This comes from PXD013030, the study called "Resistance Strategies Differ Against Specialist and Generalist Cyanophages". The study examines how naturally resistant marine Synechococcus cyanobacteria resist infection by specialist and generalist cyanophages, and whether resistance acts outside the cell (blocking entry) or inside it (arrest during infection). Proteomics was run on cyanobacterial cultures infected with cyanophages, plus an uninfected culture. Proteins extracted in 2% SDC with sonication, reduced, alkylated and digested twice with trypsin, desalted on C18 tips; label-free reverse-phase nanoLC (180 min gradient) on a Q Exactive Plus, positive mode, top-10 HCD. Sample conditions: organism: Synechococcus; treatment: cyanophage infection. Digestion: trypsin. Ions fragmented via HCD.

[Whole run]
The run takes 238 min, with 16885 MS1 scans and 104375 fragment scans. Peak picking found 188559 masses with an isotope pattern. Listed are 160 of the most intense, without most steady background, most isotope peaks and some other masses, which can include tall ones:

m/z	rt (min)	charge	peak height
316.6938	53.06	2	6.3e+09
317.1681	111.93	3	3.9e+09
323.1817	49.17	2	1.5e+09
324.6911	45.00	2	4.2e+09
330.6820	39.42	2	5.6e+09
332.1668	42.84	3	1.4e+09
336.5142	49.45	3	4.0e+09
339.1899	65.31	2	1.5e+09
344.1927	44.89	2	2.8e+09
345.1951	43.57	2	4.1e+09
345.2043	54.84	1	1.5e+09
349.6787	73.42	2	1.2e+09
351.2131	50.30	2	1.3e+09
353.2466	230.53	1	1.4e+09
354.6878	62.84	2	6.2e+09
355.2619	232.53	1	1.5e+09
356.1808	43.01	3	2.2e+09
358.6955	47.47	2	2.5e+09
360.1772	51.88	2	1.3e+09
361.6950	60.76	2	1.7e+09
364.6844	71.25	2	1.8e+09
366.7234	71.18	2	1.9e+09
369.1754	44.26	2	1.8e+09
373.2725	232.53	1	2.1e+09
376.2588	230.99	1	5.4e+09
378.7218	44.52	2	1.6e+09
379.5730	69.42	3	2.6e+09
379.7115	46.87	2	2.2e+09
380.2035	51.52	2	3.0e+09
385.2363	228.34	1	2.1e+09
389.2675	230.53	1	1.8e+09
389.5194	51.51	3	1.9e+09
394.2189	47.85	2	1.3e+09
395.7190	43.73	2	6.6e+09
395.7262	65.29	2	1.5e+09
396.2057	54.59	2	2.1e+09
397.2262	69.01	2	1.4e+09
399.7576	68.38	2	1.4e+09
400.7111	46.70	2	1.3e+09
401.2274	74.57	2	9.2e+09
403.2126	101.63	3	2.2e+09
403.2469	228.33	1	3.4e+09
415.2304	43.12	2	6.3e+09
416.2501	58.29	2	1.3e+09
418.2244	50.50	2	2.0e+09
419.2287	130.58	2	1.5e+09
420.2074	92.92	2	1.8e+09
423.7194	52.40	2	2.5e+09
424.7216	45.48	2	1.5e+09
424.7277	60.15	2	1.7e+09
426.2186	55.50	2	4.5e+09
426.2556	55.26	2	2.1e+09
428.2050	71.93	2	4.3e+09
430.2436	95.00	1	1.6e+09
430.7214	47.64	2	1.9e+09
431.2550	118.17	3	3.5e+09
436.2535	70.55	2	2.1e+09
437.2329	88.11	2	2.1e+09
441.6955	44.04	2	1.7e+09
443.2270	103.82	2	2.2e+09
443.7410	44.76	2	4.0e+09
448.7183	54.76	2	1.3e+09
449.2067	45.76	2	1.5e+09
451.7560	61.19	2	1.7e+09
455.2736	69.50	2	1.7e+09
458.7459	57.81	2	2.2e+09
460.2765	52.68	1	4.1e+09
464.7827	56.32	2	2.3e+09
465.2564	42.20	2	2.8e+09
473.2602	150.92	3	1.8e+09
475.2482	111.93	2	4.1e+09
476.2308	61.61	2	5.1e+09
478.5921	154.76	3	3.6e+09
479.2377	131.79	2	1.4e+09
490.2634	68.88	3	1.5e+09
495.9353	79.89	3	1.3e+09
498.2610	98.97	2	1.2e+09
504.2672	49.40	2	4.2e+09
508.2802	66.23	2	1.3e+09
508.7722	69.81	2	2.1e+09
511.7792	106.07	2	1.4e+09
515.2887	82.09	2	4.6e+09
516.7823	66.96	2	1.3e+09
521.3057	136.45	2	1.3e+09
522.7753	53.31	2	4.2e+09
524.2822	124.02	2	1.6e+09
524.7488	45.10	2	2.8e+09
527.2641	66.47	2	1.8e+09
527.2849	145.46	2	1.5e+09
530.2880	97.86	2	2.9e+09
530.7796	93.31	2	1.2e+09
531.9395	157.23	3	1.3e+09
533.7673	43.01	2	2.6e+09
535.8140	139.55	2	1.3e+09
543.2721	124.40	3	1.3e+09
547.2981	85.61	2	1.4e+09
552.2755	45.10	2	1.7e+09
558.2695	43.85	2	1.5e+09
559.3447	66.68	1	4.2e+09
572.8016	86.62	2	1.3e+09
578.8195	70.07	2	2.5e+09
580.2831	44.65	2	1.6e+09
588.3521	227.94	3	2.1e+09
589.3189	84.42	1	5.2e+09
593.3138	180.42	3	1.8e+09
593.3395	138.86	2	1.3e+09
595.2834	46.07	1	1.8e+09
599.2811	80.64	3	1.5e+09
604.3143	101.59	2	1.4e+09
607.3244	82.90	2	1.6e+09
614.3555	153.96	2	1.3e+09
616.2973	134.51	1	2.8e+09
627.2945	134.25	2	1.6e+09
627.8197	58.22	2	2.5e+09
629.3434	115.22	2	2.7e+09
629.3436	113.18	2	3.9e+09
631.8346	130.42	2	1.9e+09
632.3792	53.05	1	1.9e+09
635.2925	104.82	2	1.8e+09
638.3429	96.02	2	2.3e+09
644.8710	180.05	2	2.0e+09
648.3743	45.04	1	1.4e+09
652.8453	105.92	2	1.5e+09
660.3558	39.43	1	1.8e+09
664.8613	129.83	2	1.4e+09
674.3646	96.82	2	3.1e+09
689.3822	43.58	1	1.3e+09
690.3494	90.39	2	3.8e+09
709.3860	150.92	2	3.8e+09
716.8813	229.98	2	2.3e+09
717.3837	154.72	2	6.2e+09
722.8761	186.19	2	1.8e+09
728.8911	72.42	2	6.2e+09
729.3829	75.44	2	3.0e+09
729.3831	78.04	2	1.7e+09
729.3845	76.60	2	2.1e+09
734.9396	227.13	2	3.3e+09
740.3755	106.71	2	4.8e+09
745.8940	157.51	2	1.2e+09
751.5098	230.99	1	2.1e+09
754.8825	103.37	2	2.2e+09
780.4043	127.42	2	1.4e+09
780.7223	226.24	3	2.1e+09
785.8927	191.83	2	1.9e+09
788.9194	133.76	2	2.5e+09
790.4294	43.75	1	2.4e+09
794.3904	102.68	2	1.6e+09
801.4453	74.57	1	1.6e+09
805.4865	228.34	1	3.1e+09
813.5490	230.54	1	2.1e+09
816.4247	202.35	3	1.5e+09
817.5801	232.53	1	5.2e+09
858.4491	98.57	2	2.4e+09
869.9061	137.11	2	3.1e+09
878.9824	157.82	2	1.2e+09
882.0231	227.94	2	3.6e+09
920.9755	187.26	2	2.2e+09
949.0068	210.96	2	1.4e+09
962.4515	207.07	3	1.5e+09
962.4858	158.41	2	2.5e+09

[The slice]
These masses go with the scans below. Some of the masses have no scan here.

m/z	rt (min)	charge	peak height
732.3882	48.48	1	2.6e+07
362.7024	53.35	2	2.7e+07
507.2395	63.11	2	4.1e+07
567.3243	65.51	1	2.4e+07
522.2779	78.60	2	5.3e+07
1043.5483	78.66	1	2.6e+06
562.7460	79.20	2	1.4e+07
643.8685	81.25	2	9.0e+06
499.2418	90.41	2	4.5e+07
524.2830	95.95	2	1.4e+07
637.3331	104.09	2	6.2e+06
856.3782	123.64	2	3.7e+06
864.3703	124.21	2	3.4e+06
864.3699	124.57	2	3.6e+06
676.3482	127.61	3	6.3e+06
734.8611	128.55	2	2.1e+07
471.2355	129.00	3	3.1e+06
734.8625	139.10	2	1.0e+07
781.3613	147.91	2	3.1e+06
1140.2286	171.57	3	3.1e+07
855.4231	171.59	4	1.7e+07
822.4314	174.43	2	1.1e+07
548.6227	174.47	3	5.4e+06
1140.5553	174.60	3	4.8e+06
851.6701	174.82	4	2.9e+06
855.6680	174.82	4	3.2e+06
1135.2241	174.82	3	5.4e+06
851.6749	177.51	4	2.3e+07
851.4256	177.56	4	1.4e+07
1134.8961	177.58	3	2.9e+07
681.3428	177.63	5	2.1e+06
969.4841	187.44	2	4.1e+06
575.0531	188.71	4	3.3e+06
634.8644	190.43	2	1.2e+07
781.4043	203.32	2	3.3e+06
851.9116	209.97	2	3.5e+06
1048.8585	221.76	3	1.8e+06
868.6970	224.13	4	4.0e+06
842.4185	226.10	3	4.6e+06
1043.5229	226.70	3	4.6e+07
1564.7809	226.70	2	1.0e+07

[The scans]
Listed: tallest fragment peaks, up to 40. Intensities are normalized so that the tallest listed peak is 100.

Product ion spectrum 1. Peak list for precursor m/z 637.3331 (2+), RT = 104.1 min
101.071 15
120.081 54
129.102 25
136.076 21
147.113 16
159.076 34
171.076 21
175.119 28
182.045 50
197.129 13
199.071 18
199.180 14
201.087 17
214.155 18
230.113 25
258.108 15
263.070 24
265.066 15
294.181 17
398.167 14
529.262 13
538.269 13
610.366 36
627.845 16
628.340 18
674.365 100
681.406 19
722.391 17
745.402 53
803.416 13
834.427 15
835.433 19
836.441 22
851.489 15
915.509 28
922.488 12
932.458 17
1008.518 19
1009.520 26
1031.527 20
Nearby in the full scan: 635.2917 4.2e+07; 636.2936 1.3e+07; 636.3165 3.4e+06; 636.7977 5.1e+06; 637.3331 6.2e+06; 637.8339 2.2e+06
Peak annotations: {"y1 +R": 175.119, "y6": 674.365, "y7 +A": 745.402, "y9 +GL": 915.509, "b2 +SA": 159.076, "b3 +A": 230.113, "b6 +EGL": 529.262, "y6-CH4SO": 610.366, "y7-CH4SO": 681.406, "b5-H2O": 398.167, "int(AEG)": 258.108}
Possible sequences:
1) SAAEGLAPALM[Oxidation]AR (99%)

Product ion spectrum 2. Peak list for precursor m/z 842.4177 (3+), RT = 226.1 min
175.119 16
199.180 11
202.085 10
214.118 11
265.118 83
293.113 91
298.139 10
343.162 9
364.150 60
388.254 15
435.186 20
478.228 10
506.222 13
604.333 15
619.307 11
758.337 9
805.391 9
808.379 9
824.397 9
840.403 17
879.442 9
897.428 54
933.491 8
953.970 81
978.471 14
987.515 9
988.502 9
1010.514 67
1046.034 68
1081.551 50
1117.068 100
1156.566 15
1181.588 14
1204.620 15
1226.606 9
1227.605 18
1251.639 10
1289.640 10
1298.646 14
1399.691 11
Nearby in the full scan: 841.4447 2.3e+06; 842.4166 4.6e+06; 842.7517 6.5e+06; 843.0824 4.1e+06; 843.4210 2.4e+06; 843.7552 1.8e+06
Peak annotations: {"y14^2": 840.403, "y15^2 +N": 897.428, "y16^2 +L": 953.970, "y17^2 +L": 1010.514, "y18^2 +A": 1046.034, "y19^2 +A": 1081.551, "y20^2 +A": 1117.068, "y21^2 +E": 1181.588, "b2 +YE": 293.113, "b3 +A": 364.150, "b4 +A": 435.186, "b5 +A": 506.222, "b6 +L": 619.307, "a2": 265.118, "a5": 478.228, "int(AAA)": 214.118, "int(EAAA)": 343.162}
Possible sequences:
1) YEAAALLNAC[Carbamidomethyl]LDRITAM[Carbamidomethyl]TDEVK (20%)
2) YEAAALLNAC[Carbamidomethyl]LDRITAMTDE[Carbamidomethyl]VK (5%)
3) YEAAALLNAC[Carbamidomethyl]LD[Carbamidomethyl]RITAMTDEVK (5%)
4) YEAAALLNAC[Carbamidomethyl]LDRITAMTD[Carbamidomethyl]EVK (5%)
Same sequence; the site is what is uncertain.

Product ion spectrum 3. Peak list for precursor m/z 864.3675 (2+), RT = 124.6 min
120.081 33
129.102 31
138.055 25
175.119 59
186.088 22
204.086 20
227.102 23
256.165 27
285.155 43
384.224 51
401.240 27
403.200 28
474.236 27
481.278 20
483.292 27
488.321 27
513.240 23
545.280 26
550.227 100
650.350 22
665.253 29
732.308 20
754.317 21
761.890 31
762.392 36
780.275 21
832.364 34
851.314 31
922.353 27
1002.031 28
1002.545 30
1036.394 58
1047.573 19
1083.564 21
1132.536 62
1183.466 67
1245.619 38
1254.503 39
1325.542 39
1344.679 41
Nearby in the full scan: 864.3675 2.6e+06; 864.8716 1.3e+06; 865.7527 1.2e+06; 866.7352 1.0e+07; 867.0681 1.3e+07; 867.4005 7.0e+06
Peak annotations: {"y1 +R": 175.119, "y4 +PM[Dioxidation]D": 550.227, "y5 +D": 665.253, "y6 +D": 780.275, "y7 +A": 851.314, "y8 +A": 922.353, "y9 +N": 1036.394, "y10 +F": 1183.466, "y11 +A": 1254.503, "y12 +A": 1325.542, "b3 +AAL": 256.165, "b4 +M[Oxidation]": 403.200, "b5 +A": 474.236, "b6-CH4SO": 481.278, "int(NA)": 186.088, "imm. F": 120.081}
Possible sequences:
1) AALM[Oxidation]AAFNAADDPM[Dioxidation]DR (85%)

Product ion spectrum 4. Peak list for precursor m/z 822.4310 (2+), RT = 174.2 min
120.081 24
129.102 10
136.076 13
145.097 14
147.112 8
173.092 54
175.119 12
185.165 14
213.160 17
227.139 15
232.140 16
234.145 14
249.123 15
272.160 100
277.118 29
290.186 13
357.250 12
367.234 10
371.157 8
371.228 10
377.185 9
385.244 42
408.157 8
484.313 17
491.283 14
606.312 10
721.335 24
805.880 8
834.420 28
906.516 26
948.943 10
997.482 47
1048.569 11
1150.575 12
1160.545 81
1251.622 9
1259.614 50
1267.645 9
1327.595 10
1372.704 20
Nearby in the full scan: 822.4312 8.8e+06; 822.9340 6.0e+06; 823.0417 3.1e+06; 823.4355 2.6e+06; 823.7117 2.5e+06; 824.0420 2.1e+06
Peak annotations: {"y1 +K": 147.112, "y2 +S": 234.145, "y5 +SAV": 491.283, "y6 +D": 606.312, "y7 +D": 721.335, "y8 +L": 834.420, "y9 +Y": 997.482, "y10 +Y": 1160.545, "y11 +V": 1259.614, "y12 +I": 1372.704, "b2 +TA": 173.092, "b3 +V": 272.160, "b4 +I": 385.244, "b5 +V": 484.313, "y1-H2O": 129.102, "b4-H2O": 367.234, "a2": 145.097, "a4": 357.250, "int(VI-CO)": 185.165, "int(VI)": 213.160, "imm. Y": 136.076}
Possible sequences:
1) TAVIVYYLDDSAVSK (99%)

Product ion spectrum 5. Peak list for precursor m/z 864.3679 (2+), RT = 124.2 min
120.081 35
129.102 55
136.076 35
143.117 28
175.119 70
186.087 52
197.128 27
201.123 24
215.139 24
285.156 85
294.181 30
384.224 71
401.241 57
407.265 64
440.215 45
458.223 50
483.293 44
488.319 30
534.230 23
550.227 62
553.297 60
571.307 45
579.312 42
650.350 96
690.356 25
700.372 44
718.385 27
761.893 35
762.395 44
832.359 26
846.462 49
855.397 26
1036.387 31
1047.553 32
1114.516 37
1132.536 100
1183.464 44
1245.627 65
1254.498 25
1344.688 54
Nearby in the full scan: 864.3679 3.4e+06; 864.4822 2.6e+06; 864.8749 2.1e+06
Peak annotations: {"y1 +R": 175.119, "y4 +PM[Dioxidation]D": 550.227, "y9": 1036.387, "y10 +F": 1183.464, "y11 +A": 1254.498, "b12-CH4SO": 1114.516, "imm. F": 120.081}
Possible sequences:
1) AALM[Oxidation]AAFNAADDPM[Dioxidation]DR (40%)

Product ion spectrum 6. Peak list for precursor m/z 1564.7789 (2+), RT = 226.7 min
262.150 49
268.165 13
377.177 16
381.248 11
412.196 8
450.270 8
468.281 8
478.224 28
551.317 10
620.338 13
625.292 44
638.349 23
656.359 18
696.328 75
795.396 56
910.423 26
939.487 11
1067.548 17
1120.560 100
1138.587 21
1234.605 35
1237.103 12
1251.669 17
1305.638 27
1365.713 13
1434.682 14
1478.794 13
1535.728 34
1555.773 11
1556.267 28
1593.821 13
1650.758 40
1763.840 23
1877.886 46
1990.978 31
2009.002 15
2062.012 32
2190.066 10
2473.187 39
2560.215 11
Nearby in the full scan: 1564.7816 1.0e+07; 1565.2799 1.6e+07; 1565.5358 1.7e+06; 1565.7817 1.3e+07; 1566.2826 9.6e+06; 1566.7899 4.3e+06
Peak annotations: {"y2 +SR": 262.150, "y3 +D": 377.177, "y4 +T": 478.224, "y5 +F": 625.292, "y6 +A": 696.328, "y7 +V": 795.396, "y8 +D": 910.423, "y10 +PL": 1120.560, "y11 +N": 1234.605, "y12 +A": 1305.638, "y13 +E": 1434.682, "y14 +T": 1535.728, "y15 +D": 1650.758, "y16 +L": 1763.840, "y17 +N": 1877.886, "y18 +L": 1990.978, "y19 +A": 2062.012, "y20 +Q": 2190.066, "y22 +PW": 2473.187, "y22^2": 1237.103, "y23 +S": 2560.215, "b4": 381.248, "b5 +S": 468.281, "b7 +TS": 656.359, "b9 +PW": 939.487, "b10 +Q": 1067.548, "b11 +A": 1138.587, "b12 +L": 1251.669, "b13 +N": 1365.713, "b14 +L": 1478.794, "b15 +D": 1593.821, "b19": 2009.002, "b5-H2O": 450.270, "b6-H2O": 551.317, "b7-H2O": 638.349, "precursor-H2O^2": 1555.773, "precursor-NH3^2": 1556.267, "int(PVA)": 268.165, "int(PWQ)": 412.196}
Possible sequences:
1) LPVASTSPWQALNLDTEANPLDVAFTDSR (99%)

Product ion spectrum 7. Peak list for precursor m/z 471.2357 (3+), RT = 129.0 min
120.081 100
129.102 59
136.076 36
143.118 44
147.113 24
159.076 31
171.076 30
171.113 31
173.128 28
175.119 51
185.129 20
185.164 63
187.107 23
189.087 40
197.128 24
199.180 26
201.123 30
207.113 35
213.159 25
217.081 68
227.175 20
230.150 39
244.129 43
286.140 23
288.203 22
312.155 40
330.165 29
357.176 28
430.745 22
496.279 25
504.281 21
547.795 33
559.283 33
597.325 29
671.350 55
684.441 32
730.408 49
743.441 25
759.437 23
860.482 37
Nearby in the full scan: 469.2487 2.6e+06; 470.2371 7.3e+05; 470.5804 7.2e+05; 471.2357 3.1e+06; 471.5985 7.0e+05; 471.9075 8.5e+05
Peak annotations: {"y1 +K": 147.113, "y4 +FTT": 496.279, "y5 +T": 597.325, "b2 +DT": 217.081, "b3 +L": 330.165, "y1-H2O": 129.102, "y2-H2O": 230.150, "b3-H2O": 312.155, "a2": 189.087, "imm. F": 120.081}
Possible sequences:
1) DTLVVGDDTFTTK (90%)

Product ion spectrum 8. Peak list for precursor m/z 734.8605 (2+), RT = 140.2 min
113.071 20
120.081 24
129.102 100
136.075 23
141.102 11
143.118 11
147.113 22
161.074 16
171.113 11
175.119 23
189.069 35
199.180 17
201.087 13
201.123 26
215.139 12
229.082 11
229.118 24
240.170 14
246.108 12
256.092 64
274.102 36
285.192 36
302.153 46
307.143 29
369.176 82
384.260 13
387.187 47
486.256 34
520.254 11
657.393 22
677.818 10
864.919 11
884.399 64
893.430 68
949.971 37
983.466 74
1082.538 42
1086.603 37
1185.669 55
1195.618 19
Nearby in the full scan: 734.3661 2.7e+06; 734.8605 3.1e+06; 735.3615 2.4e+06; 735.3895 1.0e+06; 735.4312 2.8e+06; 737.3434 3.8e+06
Peak annotations: {"y1 +K": 147.113, "y8": 884.399, "y9 +V": 983.466, "y10 +V": 1082.538, "y11 +L": 1195.618, "b2 +[Carbamidomethyl]-DT": 274.102, "b3 +L": 387.187, "b4 +V": 486.256, "y1-H2O": 129.102, "b2-H2O": 256.092, "b3-H2O": 369.176, "a2": 246.108, "int(TL)": 215.139, "imm. F": 120.081}
Possible sequences:
1) [Carbamidomethyl]-DTLVVGDDTFTTK (30%)
2) D[Carbamidomethyl]TLVVGDDTFTTK (10%)
Same sequence; the site is what is uncertain.

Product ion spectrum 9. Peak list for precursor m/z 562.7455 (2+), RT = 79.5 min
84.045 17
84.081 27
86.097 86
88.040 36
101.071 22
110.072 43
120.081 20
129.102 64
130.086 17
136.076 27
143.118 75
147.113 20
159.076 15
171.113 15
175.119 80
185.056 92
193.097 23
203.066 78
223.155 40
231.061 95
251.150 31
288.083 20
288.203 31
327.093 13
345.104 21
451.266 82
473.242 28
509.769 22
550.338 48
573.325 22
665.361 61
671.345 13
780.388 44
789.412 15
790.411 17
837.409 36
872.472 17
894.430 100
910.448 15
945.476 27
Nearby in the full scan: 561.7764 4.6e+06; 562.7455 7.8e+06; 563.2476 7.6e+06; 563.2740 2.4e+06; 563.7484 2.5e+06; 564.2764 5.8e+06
Peak annotations: {"y1 +R": 175.119, "y2 +I": 288.203, "y3 +Y": 451.266, "y4 +V": 550.338, "y5 +D": 665.361, "y6 +D": 780.388, "y7 +G": 837.409, "y8 +G": 894.430, "b2 +DD": 231.061, "b3 +G": 288.083, "b4 +G": 345.104, "b4-H2O": 327.093, "a1": 88.040, "a2": 203.066, "imm. L/I": 86.097, "imm. Y": 136.076}
Possible sequences:
1) DDGGDDVYIR (99%)

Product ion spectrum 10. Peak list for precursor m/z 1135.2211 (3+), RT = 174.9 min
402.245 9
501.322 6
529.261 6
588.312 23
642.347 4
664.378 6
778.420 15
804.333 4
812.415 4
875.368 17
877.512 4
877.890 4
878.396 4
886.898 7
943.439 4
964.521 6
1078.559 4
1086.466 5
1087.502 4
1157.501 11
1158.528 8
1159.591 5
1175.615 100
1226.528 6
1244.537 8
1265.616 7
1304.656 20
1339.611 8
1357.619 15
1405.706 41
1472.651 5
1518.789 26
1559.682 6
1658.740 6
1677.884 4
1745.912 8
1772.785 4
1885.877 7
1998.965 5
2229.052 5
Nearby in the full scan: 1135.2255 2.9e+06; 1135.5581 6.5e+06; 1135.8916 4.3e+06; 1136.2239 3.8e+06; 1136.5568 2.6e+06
Peak annotations: {"y3 +NLR": 402.245, "y5 +YV": 664.378, "y6 +N": 778.420, "y8 +SV": 964.521, "y9 +N": 1078.559, "y10 +P": 1175.615, "y10^2": 588.312, "y11 +E": 1304.656, "y12 +T": 1405.706, "y13 +I": 1518.789, "y16 +GGI": 1745.912, "y22^2": 1159.591, "b7": 804.333, "b8 +A": 875.368, "b10 +PN": 1086.466, "b11 +A": 1157.501, "b12 +S": 1244.537, "b13 +I": 1357.619, "b14 +N[Deamidated]": 1472.651, "b15 +S": 1559.682, "b16 +V": 1658.740, "b18 +GG": 1772.785, "b18^2": 886.898, "b19 +I": 1885.877, "b19^2": 943.439, "b20 +I": 1998.965, "b22 +TE": 2229.052, "b12-H2O": 1226.528, "b13-H2O": 1339.611, "b18-H2O^2": 877.890, "b18-H2O^2+i": 878.396}
Possible sequences:
1) AAEYMTHAPNASIN[Deamidated]SVGGIITEPNSVNYVNLR (99%)

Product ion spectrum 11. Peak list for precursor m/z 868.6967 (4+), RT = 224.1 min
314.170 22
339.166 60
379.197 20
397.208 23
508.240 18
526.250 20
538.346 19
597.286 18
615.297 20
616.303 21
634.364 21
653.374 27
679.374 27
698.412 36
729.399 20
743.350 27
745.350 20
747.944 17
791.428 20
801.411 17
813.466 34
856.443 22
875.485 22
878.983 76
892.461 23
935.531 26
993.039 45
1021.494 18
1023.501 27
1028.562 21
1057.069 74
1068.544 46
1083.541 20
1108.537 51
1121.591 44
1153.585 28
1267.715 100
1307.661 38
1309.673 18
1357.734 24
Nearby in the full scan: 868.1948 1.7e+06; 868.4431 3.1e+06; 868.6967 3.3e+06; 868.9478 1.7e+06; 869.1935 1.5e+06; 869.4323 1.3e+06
Peak annotations: {"y4": 538.346, "y5 +D": 653.374, "y11": 1267.715, "y11^2": 634.364, "y12^2 +K": 698.412, "y13^2 +V": 747.944, "y14^2 +M": 813.466, "y15^2 +M": 878.983, "y16^2 +I": 935.531, "y17^2 +D": 993.039, "y18^2 +A": 1028.562, "y19^2 +G": 1057.069, "y20^2 +E": 1121.591, "y23^2 +DEQ": 1307.661, "b3 +EAI": 314.170, "b6 +TEA": 615.297, "b7 +Q": 743.350, "b8 +L": 856.443, "b4-H2O": 397.208, "b5-H2O": 526.250, "b6-H2O": 597.286, "b6+i": 616.303}
Possible sequences:
1) EAITEAQLDEQEGADIMMVKPGLAYLDIIHR with an M+2 precursor (90%)

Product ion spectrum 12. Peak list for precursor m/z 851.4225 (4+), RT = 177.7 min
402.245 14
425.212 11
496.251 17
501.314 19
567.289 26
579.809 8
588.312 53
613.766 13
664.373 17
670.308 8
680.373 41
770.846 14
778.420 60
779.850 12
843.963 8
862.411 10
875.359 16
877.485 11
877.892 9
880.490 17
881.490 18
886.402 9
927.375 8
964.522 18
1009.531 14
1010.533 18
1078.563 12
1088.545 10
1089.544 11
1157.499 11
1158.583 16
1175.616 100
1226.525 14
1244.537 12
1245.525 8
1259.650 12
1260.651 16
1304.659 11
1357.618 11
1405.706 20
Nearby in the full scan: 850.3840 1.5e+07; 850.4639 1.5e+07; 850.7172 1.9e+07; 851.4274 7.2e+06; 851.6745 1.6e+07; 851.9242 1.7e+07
Relative to scan 10, the neutral mass is about 0.98 Da lighter. The peaks in common include scan 10's y5, y6, y8, y9, y10, y10^2, y11 and y12. Shifted by that mass, divided by the ion's charge: scan 10's b18^2 to 886.402.
Peak annotations: {"y3 +NLR": 402.245, "y4 +V": 501.314, "y5 +Y": 664.373, "y6 +N": 778.420, "y7 +V": 877.485, "y8 +S": 964.522, "y9 +N": 1078.563, "y10 +P": 1175.616, "y10^2": 588.312, "y11 +E": 1304.659, "y12 +T": 1405.706, "b11": 1157.499, "b12 +S": 1244.537, "b13 +I": 1357.618, "b15^2 +NS": 779.850, "b18^2 +VGG": 886.402, "y10-NH3": 1158.583, "b12-H2O": 1226.525, "b12-H2O^2": 613.766, "b13-H2O^2": 670.308, "b15-H2O^2": 770.846, "b18-NH3^2": 877.892}
Possible sequences:
1) AAEYMTHAPNASINSVGGIITEPNSVNYVNLR (99%)

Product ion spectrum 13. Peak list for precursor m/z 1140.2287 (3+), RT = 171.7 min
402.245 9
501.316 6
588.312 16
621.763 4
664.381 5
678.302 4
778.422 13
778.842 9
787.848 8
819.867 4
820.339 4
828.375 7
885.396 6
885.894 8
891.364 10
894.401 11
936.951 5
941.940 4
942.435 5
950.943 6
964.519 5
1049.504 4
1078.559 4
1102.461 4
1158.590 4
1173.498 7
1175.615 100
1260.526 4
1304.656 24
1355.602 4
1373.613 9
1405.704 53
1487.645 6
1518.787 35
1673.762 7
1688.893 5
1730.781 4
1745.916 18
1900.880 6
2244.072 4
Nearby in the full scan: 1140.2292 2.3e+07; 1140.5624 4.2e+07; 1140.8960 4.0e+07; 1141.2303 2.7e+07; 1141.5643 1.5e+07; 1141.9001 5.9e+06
Compared with scan 12, this peptide measures about 16.00 Da heavier. The peaks in common include that scan's y5, y6, y8, y9, y10, y10^2, y11 and y12. Moved by the same mass, divided by the ion's charge: that scan's b11 to 1173.498, b12 to 1260.526, b13 to 1373.613, b15^2 to 787.848, b18^2 to 894.401.
Peak annotations: {"y3 +NLR": 402.245, "y4 +V": 501.316, "y5 +Y": 664.381, "y6 +N": 778.422, "y8 +SV": 964.519, "y9 +N": 1078.559, "y10 +P": 1175.615, "y10^2": 588.312, "y11 +E": 1304.656, "y12 +T": 1405.704, "y13 +I": 1518.787, "y15 +GI": 1688.893, "y16 +G": 1745.916, "b8": 891.364, "b10 +PN": 1102.461, "b11 +A": 1173.498, "b12 +S": 1260.526, "b13 +I": 1373.613, "b14 +N": 1487.645, "b15^2 +S": 787.848, "b16 +V": 1673.762, "b17 +G": 1730.781, "b18^2 +G": 894.401, "b19 +I": 1900.880, "b19^2": 950.943, "b22 +ITE": 2244.072, "y10-NH3": 1158.590, "b12-H2O^2": 621.763, "b13-H2O": 1355.602, "b13-H2O^2": 678.302, "b15-H2O^2": 778.842, "b16-H2O^2": 828.375, "b18-H2O^2": 885.396, "b18-NH3^2": 885.894, "b19-H2O^2": 941.940, "b19-NH3^2": 942.435, "b21-NH3^2": 1049.504}
Possible sequences:
1) AAEYM[Oxidation]THAPNASINSVGGIITEPNSVNYVNLR (99%)

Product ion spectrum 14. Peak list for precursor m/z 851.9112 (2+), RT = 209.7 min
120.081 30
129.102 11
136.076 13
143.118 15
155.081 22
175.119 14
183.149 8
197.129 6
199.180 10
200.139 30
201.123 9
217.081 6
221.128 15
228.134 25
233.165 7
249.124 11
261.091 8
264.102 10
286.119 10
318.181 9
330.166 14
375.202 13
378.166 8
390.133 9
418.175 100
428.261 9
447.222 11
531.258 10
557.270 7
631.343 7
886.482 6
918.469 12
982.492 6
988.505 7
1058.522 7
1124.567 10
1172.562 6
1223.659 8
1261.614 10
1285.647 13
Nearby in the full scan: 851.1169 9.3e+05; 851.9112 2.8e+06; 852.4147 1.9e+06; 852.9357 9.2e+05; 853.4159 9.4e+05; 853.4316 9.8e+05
Peak annotations: {"y3 +MGG": 264.102, "y5 +PG": 418.175, "y6 +L": 531.258, "b2 +ME": 261.091, "b3 +E": 390.133, "b10": 1058.522, "b11 +N": 1172.562, "b12 +L": 1285.647, "int(GGL)": 228.134}
Possible sequences:
1) MEELTGGLNLNLPGMGG (90%)

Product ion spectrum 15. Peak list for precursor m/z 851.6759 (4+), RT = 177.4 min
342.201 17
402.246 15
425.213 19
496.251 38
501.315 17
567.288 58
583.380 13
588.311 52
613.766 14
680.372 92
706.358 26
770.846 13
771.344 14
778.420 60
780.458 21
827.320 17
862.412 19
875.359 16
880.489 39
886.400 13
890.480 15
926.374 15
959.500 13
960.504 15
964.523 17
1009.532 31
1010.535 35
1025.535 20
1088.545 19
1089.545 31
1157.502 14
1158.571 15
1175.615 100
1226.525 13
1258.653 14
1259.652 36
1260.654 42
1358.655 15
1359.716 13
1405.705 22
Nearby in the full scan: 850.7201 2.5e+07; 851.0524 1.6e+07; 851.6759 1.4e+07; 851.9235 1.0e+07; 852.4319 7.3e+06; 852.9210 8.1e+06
Peak annotations: {"y3 +NLR": 402.246, "y4 +V": 501.315, "y6 +NY": 778.420, "y8 +SV": 964.523, "y10 +PN": 1175.615, "y10^2": 588.311, "y12 +TE": 1405.705, "b11": 1157.502, "b18^2": 886.400, "b12-H2O": 1226.525, "b12-H2O^2": 613.766, "b15-H2O^2": 770.846, "b15-NH3^2": 771.344}
Possible sequences:
1) AAEYMTHAPNASINSVGGIITEPNSVNYVNLR with an M+1 precursor (90%)

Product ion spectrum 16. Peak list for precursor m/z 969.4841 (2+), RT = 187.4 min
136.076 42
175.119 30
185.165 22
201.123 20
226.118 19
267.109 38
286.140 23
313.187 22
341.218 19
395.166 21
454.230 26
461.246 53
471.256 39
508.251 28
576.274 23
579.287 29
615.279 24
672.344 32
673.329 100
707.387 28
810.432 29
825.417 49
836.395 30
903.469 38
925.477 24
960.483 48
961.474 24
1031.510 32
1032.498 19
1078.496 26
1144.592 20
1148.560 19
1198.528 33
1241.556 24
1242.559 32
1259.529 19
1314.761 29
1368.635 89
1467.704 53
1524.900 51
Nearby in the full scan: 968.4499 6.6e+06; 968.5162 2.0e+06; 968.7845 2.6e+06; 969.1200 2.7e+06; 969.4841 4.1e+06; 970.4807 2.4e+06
Peak annotations: {"y5": 615.279, "y7 +PL": 825.417, "y10 +EED": 1198.528, "y12 +GL": 1368.635, "y13 +V": 1467.704, "b2 +SL": 201.123, "b5 +GNV": 471.256, "b5-NH3": 454.230, "precursor-H2O^2": 960.483, "int(NVV)": 313.187, "imm. Y": 136.076}
Possible sequences:
1) SLGNVVGLEEDPLSMYSK (90%)

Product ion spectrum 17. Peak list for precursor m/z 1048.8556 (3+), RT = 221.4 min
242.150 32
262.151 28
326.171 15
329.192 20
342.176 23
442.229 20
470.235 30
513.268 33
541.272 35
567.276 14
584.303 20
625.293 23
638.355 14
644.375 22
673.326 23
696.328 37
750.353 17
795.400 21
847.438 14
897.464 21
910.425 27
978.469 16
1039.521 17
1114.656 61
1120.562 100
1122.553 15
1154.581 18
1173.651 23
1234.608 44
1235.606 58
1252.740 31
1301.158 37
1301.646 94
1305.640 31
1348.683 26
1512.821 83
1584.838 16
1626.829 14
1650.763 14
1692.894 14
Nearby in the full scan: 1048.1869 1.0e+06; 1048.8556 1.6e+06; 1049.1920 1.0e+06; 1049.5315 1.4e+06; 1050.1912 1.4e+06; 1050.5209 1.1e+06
Peak annotations: {"y2 +SR": 262.151, "y5 +FTD": 625.293, "y6 +A": 696.328, "y7 +V": 795.400, "y8 +D": 910.425, "y10 +PL": 1120.562, "y11 +N": 1234.608, "y12 +A": 1305.640, "y15 +DTE": 1650.763, "b11": 1154.581, "b7-H2O": 638.355, "int(PLD)": 326.171, "y11+i": 1235.606}
Possible sequences:
1) LPVASTSPW[Oxidation]QALNLDTEANPLDVAFTDSR (30%)
2) LPVASTSP[Oxidation]WQALNLDTEANPLDVAFTDSR (5%)
Same sequence; the site is what is uncertain.

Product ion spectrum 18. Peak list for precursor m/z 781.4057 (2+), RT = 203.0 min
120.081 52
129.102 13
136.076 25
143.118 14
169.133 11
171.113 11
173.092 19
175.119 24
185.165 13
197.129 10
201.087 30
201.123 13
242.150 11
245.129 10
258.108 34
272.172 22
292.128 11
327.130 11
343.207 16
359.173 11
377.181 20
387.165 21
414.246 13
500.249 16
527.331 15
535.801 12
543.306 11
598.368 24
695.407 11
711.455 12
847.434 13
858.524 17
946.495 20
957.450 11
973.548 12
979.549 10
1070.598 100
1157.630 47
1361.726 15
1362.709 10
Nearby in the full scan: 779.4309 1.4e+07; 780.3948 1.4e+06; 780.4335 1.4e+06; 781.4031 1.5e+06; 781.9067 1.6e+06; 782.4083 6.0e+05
Peak annotations: {"y1 +R": 175.119, "y2 +P": 272.172, "y3 +A": 343.207, "y4 +A": 414.246, "y5 +L": 527.331, "y6 +A": 598.368, "y7 +L": 711.455, "y8 +F": 858.524, "y9 +D": 973.548, "y10 +P": 1070.598, "y10^2": 535.801, "y11 +S": 1157.630, "y13 +GF": 1361.726, "b2 +AE": 201.087, "b3 +G": 258.108, "b4-H2O": 387.165, "a2": 173.092, "int(GFS)": 292.128, "imm. F": 120.081}
Possible sequences:
1) AEGFSPDFLALAAPR (99%)

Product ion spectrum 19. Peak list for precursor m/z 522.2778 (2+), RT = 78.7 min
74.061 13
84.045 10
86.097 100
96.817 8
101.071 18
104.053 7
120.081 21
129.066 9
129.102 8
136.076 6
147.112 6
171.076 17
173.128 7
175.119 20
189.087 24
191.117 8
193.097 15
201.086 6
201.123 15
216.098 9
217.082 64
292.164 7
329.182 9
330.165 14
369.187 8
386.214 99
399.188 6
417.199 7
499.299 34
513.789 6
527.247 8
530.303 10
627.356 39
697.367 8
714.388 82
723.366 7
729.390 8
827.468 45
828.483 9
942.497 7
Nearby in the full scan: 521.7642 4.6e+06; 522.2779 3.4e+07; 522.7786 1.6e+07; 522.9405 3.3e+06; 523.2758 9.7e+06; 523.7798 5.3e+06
Peak annotations: {"y1 +R": 175.119, "y3 +PN": 386.214, "y4 +I": 499.299, "y5 +Q": 627.356, "y6 +S": 714.388, "y7 +L": 827.468, "y8 +D": 942.497, "b2 +TD": 217.082, "b3 +L": 330.165, "b4 +S": 417.199, "y3-NH3": 369.187, "y6-NH3": 697.367, "b4-H2O": 399.188, "b5-H2O": 527.247, "a1": 74.061, "a2": 189.087, "int(LS-CO)": 173.128, "int(LS)": 201.123, "int(SQ)": 216.098, "int(LSQ)": 329.182, "imm. Q-NH3": 84.045, "imm. L/I": 86.097, "imm. Q": 101.071}
Possible sequences:
1) TDLSQIPNR (99%)

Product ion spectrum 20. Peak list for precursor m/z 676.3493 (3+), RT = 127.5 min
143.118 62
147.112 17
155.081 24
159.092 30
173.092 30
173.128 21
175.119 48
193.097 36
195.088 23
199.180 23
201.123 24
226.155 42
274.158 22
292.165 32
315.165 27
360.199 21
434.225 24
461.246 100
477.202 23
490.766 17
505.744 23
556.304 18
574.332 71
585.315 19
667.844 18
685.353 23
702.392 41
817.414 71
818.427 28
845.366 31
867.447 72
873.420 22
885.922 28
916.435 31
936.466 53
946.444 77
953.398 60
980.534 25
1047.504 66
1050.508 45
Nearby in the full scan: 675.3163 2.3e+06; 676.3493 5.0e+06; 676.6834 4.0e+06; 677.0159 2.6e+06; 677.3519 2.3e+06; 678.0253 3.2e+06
Peak annotations: {"y1 +R": 175.119, "y3 +AN": 360.199, "y4 +T": 461.246, "y5 +I": 574.332, "y6 +Q": 702.392, "y7 +D": 817.414, "y8 +E": 946.444, "y9 +T": 1047.504, "b4": 585.315, "b7 +PGQ": 867.447, "b7^2": 434.225, "b8 +L": 980.534, "b8^2": 490.766, "y6-NH3": 685.353, "int(PG)": 155.081, "int(TA)": 173.092, "imm. W": 159.092}
Possible sequences:
1) WLREPGQLTEDQITANR (99%)

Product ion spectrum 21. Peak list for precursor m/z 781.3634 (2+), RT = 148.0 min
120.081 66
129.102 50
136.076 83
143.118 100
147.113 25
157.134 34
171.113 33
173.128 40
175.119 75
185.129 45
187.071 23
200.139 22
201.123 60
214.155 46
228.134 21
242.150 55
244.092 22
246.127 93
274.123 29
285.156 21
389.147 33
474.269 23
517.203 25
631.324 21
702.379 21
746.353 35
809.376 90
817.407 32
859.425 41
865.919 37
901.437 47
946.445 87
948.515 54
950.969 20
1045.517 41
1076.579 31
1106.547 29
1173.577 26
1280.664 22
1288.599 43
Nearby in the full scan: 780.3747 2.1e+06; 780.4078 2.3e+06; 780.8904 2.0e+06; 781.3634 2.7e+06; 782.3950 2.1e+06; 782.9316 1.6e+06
Peak annotations: {"y1 +R": 175.119, "y4 +ALD": 474.269, "y6 +LD": 702.379, "y7 +D": 817.407, "y8 +E": 946.445, "y9 +V": 1045.517, "y10 +Q": 1173.577, "y11 +D": 1288.599, "b2 +C[Carbamidomethyl]L": 274.123, "b3 +D": 389.147, "b4 +Q": 517.203, "a2": 246.127}
Possible sequences:
1) C[Carbamidomethyl]LDQVEDLDALDR (99%)

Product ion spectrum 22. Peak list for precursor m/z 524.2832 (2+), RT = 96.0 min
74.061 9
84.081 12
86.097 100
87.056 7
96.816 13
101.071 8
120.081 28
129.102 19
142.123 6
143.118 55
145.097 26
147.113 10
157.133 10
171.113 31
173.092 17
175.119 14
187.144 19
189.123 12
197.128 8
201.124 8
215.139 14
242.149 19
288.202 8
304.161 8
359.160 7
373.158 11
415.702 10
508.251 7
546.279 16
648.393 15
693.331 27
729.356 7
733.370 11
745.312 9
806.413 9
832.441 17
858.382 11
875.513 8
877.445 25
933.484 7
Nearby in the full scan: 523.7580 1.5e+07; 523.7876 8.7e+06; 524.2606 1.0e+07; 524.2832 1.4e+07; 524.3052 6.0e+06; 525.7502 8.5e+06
Peak annotations: {"y1 +R": 175.119, "y2 +E": 304.161, "y4 +GF": 508.251, "y6 +NA": 693.331, "y7 +I": 806.413, "y8 +A": 877.445, "b2 +AV": 171.113, "b3 +A": 242.149, "a2": 143.118, "imm. L/I": 86.097, "imm. N": 87.056, "imm. F": 120.081}
Possible sequences:
1) AVAINAGFER (99%)

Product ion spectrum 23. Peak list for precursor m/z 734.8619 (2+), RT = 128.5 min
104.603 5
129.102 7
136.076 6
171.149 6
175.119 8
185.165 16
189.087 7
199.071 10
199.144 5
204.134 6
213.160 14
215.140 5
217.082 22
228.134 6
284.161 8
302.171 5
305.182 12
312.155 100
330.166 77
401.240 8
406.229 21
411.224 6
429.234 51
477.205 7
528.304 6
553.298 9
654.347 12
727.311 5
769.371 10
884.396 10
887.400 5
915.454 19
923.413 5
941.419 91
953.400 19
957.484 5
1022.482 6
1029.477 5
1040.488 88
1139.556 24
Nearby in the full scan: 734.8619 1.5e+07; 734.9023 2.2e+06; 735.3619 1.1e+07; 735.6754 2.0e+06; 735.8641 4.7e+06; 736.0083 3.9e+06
Peak annotations: none made
Possible sequences: unknown

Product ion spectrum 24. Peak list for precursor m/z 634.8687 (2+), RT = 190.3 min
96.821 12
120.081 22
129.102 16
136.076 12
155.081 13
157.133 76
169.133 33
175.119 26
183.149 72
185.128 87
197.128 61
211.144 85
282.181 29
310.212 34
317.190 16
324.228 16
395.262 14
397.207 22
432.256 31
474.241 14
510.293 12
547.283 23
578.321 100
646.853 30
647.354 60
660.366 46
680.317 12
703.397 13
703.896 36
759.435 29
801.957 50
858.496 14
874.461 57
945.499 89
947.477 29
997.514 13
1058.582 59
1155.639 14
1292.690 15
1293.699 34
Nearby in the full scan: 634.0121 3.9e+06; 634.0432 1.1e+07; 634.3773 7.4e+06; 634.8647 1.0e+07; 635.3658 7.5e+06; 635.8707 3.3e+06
Peak annotations: {"y1 +R": 175.119, "y4 +LSG": 432.256, "y5 +D": 547.283, "y6 +L": 660.366, "y7 +V": 759.435, "y8 +D": 874.461, "y9 +A": 945.499, "y10 +L": 1058.582, "y11 +P": 1155.639, "y11^2": 578.321, "b2 +LP": 211.144, "b3 +L": 324.228, "b4 +A": 395.262, "b5 +D": 510.293, "a2": 183.149, "int(LA-CO)": 157.133, "int(LA)": 185.128, "int(PLA)": 282.181, "int(PLAD)": 397.207}
Possible sequences:
1) LPLADVLDLSGR (90%)

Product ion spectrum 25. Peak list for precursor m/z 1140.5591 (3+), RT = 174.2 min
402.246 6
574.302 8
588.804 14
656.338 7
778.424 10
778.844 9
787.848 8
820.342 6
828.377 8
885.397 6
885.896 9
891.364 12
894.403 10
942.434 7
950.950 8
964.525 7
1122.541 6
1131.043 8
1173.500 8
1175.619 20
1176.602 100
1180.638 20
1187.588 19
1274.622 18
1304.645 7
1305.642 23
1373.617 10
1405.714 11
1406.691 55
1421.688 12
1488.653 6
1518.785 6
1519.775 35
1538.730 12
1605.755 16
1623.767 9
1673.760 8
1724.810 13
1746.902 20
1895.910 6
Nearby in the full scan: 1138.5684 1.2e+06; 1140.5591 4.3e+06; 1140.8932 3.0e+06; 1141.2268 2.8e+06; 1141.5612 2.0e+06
Against scan 13, the neutral mass is about 0.99 Da heavier. The peaks in common include scan 13's b13, b15^2, b16, b18^2, b19^2, y3, y6 and y8. Moved by the same mass, divided by the ion's charge: scan 13's y10 to 1176.602, y10^2 to 588.804, y11 to 1305.642, y12 to 1406.691, y13 to 1519.775.
Peak annotations: {"y3 +NLR": 402.246, "y6 +NYV": 778.424, "y8 +SV": 964.525, "y10 +PN[Deamidated]": 1176.602, "y10^2": 588.804, "y11 +E": 1305.642, "y12 +T": 1406.691, "y13 +I": 1519.775, "y16 +GGI": 1746.902, "b8": 891.364, "b11 +PNA": 1173.500, "b13 +SI": 1373.617, "b15^2 +NS": 787.848, "b16 +V": 1673.760, "b18^2 +GG": 894.403, "b19^2 +I": 950.950, "b22^2 +ITE": 1122.541, "b15-H2O^2": 778.844, "b16-H2O^2": 828.377, "b18-H2O^2": 885.397, "b18-NH3^2": 885.896, "b19-NH3^2": 942.434}
Possible sequences:
1) AAEYM[Oxidation]THAPNASINSVGGIITEPN[Deamidated]SVNYVNLR (85%)

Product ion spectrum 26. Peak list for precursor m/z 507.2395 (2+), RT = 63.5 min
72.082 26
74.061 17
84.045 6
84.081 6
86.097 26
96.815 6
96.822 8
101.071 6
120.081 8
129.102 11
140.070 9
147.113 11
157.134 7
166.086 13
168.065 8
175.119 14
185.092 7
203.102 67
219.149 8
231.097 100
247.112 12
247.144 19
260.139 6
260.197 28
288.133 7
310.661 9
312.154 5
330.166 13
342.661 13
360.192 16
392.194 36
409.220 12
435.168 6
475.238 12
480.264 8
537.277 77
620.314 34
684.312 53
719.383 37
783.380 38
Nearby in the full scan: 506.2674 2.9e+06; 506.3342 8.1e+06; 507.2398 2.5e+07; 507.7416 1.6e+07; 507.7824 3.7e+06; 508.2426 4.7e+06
Peak annotations: {"y1 +R": 175.119, "y3 +SF": 409.220, "y5 +GA": 537.277, "y6 +M[Oxidation]": 684.312, "y6^2": 342.661, "y7 +V": 783.380, "y7^2": 392.194, "b2 +TE": 231.097, "b3 +V": 330.166, "y5-H2O^2": 260.139, "y6-CH4SO": 620.314, "y6-CH4SO^2": 310.661, "y7-CH4SO": 719.383, "b3-H2O": 312.154, "a1": 74.061, "a2": 203.102, "precursor-CH4SO^2": 475.238, "int(VM[Oxidation])": 247.112, "imm. V": 72.082, "imm. E-H2O": 84.045, "imm. F": 120.081}
Possible sequences:
1) TEVM[Oxidation]GASFR (99%)

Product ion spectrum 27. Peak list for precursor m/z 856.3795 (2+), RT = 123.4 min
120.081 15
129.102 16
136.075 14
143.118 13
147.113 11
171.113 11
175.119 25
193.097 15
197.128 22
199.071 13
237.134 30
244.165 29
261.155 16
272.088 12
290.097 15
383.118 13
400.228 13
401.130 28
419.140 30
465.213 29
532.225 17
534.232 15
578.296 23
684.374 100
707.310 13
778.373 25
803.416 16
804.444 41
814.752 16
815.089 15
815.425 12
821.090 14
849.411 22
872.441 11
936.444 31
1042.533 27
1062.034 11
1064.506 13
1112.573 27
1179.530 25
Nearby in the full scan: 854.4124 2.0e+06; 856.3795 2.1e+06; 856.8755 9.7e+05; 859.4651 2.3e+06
Peak annotations: none made
Possible sequences: unidentified

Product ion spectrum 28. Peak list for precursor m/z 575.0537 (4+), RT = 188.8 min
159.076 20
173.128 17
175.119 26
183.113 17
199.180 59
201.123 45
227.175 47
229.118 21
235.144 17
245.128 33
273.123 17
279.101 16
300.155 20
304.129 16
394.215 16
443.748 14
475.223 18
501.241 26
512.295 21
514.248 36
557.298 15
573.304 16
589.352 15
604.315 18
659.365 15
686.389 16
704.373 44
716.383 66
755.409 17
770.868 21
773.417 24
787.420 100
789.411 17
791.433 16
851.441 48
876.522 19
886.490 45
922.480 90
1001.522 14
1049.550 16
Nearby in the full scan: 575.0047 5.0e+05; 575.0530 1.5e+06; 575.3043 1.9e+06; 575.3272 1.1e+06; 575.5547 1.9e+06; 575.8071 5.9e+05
Peak annotations: {"y1 +R": 175.119, "y4 +SHL": 512.295, "y5 +F": 659.365, "y6 +G": 716.383, "y7 +A": 787.420, "y7^2": 394.215, "y8 +V": 886.490, "y8^2": 443.748, "y9 +Y": 1049.550, "y11^2 +GT": 604.315, "b2 +EV": 229.118, "b7": 791.433, "b5-H2O": 573.304, "b6-H2O": 686.389, "b7-H2O": 773.417, "b9-H2O": 1001.522, "a2": 201.123, "int(GT)": 159.076, "int(IDA)": 300.155}
Possible sequences:
1) EVYKALSIDAGTYVAGFSHLR (99%)
Another precursor seems to contribute: LLAFDAVMLR, 2+, precursor 574.83. Ions: b2 227.175, y5 589.352, y6 704.373, y7 851.441, y8 922.480

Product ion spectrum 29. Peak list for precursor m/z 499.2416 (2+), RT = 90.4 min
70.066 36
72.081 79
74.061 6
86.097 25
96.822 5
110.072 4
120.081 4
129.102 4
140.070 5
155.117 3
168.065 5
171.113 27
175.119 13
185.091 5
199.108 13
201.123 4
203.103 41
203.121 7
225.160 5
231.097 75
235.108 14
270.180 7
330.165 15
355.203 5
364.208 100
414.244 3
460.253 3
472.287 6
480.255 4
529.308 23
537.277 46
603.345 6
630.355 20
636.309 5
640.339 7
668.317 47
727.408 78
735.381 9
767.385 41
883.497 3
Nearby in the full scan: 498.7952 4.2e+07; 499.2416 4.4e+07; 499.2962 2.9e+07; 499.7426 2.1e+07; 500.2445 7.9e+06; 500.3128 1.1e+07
Against scan 26, the neutral mass is about 16.00 Da lighter. Recurring here: that scan's b2, b3, y1 and y5. Shifted by that mass: that scan's y6 to 668.317, y7 to 767.385.
Peak annotations: {"y1 +R": 175.119, "y4 +ASF": 480.255, "y5 +G": 537.277, "y6 +M": 668.317, "y7 +V": 767.385, "b2 +TE": 231.097, "b3 +V": 330.165, "a1": 74.061, "a2": 203.103, "int(SF)": 235.108, "imm. V": 72.081, "imm. F": 120.081}
Possible sequences:
1) TEVMGASFR (99%)

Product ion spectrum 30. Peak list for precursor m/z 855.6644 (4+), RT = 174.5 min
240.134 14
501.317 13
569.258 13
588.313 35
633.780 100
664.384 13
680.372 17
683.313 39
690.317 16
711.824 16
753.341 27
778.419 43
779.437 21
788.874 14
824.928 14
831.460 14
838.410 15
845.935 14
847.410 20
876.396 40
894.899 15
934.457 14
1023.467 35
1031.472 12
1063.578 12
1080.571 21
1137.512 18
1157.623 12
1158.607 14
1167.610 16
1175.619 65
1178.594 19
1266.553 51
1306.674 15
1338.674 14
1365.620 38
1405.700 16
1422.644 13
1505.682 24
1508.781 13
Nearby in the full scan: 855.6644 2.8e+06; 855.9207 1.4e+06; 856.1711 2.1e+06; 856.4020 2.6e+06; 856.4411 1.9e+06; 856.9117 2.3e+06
Peak annotations: {"y4": 501.317, "y5 +Y": 664.384, "y6 +N": 778.419, "y10": 1175.619, "y10^2": 588.313, "y12 +TE": 1405.700, "y20^2": 1080.571, "b18^2": 894.899, "y10-H2O": 1157.623, "y10-NH3": 1158.607}
Possible sequences:
1) AAEYM[Oxidation]THAPNASIN[Deamidated]SVGGIITEPNSVNYVNLR (40%)
2) AAEYM[Oxidation]THAPN[Deamidated]ASINSVGGIITEPNSVNYVNLR (10%)
Same sequence; the site is what is uncertain.

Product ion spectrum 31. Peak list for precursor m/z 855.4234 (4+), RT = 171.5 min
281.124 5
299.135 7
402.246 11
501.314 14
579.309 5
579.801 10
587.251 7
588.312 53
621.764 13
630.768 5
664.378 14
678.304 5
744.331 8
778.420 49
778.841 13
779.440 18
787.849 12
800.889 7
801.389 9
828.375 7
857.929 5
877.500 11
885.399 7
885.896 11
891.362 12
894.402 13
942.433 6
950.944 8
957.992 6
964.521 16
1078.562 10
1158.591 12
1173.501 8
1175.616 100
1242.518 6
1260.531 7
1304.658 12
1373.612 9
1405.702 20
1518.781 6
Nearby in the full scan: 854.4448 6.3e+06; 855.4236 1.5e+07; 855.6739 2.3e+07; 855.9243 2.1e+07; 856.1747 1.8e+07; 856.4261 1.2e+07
The same neutral mass as scan 13, in a different charge state and at about the same time. Recurring here: scan 13's y6, y8, y9, y10, y10^2, y11, y12 and y13.
Peak annotations: {"y3 +NLR": 402.246, "y4 +V": 501.314, "y5 +Y": 664.378, "y6 +N": 778.420, "y8 +SV": 964.521, "y9 +N": 1078.562, "y10 +P": 1175.616, "y10^2": 588.312, "y11 +E": 1304.658, "y12 +T": 1405.702, "y13 +I": 1518.781, "b8": 891.362, "b11 +PNA": 1173.501, "b11^2": 587.251, "b12 +S": 1260.531, "b12^2": 630.768, "b13 +I": 1373.612, "b14^2 +N": 744.331, "b15^2 +S": 787.849, "b18^2 +VGG": 894.402, "b19^2 +I": 950.944, "y10-NH3": 1158.591, "y10-H2O^2": 579.309, "y10-NH3^2": 579.801, "y18-NH3^2": 957.992, "b12-H2O": 1242.518, "b12-H2O^2": 621.764, "b13-H2O^2": 678.304, "b15-H2O^2": 778.841, "b16-H2O^2": 828.375, "b18-H2O^2": 885.399, "b18-NH3^2": 885.896, "b19-NH3^2": 942.433, "int(PNS-H2O)": 281.124, "int(PNS)": 299.135}
Possible sequences:
1) AAEYM[Oxidation]THAPNASINSVGGIITEPNSVNYVNLR (99%)

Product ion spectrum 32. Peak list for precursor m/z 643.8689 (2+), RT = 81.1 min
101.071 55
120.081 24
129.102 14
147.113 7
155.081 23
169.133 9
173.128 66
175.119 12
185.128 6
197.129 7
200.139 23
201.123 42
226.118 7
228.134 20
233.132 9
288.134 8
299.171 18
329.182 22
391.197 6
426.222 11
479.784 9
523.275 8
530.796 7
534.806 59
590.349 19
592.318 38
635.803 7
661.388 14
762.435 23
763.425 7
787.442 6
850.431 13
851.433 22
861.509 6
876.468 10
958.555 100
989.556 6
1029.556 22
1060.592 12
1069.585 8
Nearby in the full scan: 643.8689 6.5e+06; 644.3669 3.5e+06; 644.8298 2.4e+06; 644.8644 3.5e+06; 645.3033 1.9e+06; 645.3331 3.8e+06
Peak annotations: {"y1 +K": 147.113, "y6": 590.349, "y7 +A": 661.388, "y8 +T": 762.435, "y9 +V": 861.509, "y10 +P": 958.555, "y10^2": 479.784, "b2 +TV": 201.123, "b3 +Q": 329.182, "y1-H2O": 129.102, "y11-NH3": 1069.585, "y11-H2O^2": 534.806, "a2": 173.128, "int(PV-CO)": 169.133, "int(PV)": 197.129, "int(VQ-CO)": 200.139, "int(QP)": 226.118, "int(VQ)": 228.134, "imm. Q": 101.071}
Possible sequences:
1) TVQPVTAGTATLK (99%)

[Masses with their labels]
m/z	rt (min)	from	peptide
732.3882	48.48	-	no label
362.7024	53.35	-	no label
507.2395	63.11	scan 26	TEVM[Oxidation]GASFR
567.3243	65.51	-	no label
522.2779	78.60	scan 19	TDLSQIPNR
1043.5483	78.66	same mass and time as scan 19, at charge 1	TDLSQIPNR
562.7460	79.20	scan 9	DDGGDDVYIR
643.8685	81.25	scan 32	TVQPVTAGTATLK
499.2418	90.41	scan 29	TEVMGASFR
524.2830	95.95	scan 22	AVAINAGFER
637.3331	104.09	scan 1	SAAEGLAPALM[Oxidation]AR
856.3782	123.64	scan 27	no label
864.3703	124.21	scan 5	AALM[Oxidation]AAFNAADDPM[Dioxidation]DR (only a guess)
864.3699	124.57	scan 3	AALM[Oxidation]AAFNAADDPM[Dioxidation]DR
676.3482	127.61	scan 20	WLREPGQLTEDQITANR
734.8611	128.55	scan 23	no label
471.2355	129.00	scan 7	DTLVVGDDTFTTK
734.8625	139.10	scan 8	[Carbamidomethyl]-DTLVVGDDTFTTK (only a guess)
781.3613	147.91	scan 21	C[Carbamidomethyl]LDQVEDLDALDR
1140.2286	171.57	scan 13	AAEYM[Oxidation]THAPNASINSVGGIITEPNSVNYVNLR
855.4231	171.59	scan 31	AAEYM[Oxidation]THAPNASINSVGGIITEPNSVNYVNLR
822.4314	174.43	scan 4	TAVIVYYLDDSAVSK
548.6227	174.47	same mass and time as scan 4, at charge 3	TAVIVYYLDDSAVSK
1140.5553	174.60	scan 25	AAEYM[Oxidation]THAPNASINSVGGIITEPN[Deamidated]SVNYVNLR
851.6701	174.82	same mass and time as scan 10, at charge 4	AAEYMTHAPNASIN[Deamidated]SVGGIITEPNSVNYVNLR
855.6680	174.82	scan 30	AAEYM[Oxidation]THAPNASIN[Deamidated]SVGGIITEPNSVNYVNLR (only a guess)
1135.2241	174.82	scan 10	AAEYMTHAPNASIN[Deamidated]SVGGIITEPNSVNYVNLR
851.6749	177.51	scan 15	AAEYMTHAPNASINSVGGIITEPNSVNYVNLR with an M+1 precursor
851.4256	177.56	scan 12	AAEYMTHAPNASINSVGGIITEPNSVNYVNLR
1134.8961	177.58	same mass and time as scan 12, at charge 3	AAEYMTHAPNASINSVGGIITEPNSVNYVNLR
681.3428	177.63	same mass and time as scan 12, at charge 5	AAEYMTHAPNASINSVGGIITEPNSVNYVNLR
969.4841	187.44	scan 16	SLGNVVGLEEDPLSMYSK
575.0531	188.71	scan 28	EVYKALSIDAGTYVAGFSHLR
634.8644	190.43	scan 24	LPLADVLDLSGR
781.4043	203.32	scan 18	AEGFSPDFLALAAPR
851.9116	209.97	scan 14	MEELTGGLNLNLPGMGG
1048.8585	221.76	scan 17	LPVASTSPW[Oxidation]QALNLDTEANPLDVAFTDSR (only a guess)
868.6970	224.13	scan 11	EAITEAQLDEQEGADIMMVKPGLAYLDIIHR with an M+2 precursor
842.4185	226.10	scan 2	YEAAALLNAC[Carbamidomethyl]LDRITAM[Carbamidomethyl]TDEVK (only a guess)
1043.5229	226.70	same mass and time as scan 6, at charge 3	LPVASTSPWQALNLDTEANPLDVAFTDSR
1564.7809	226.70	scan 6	LPVASTSPWQALNLDTEANPLDVAFTDSR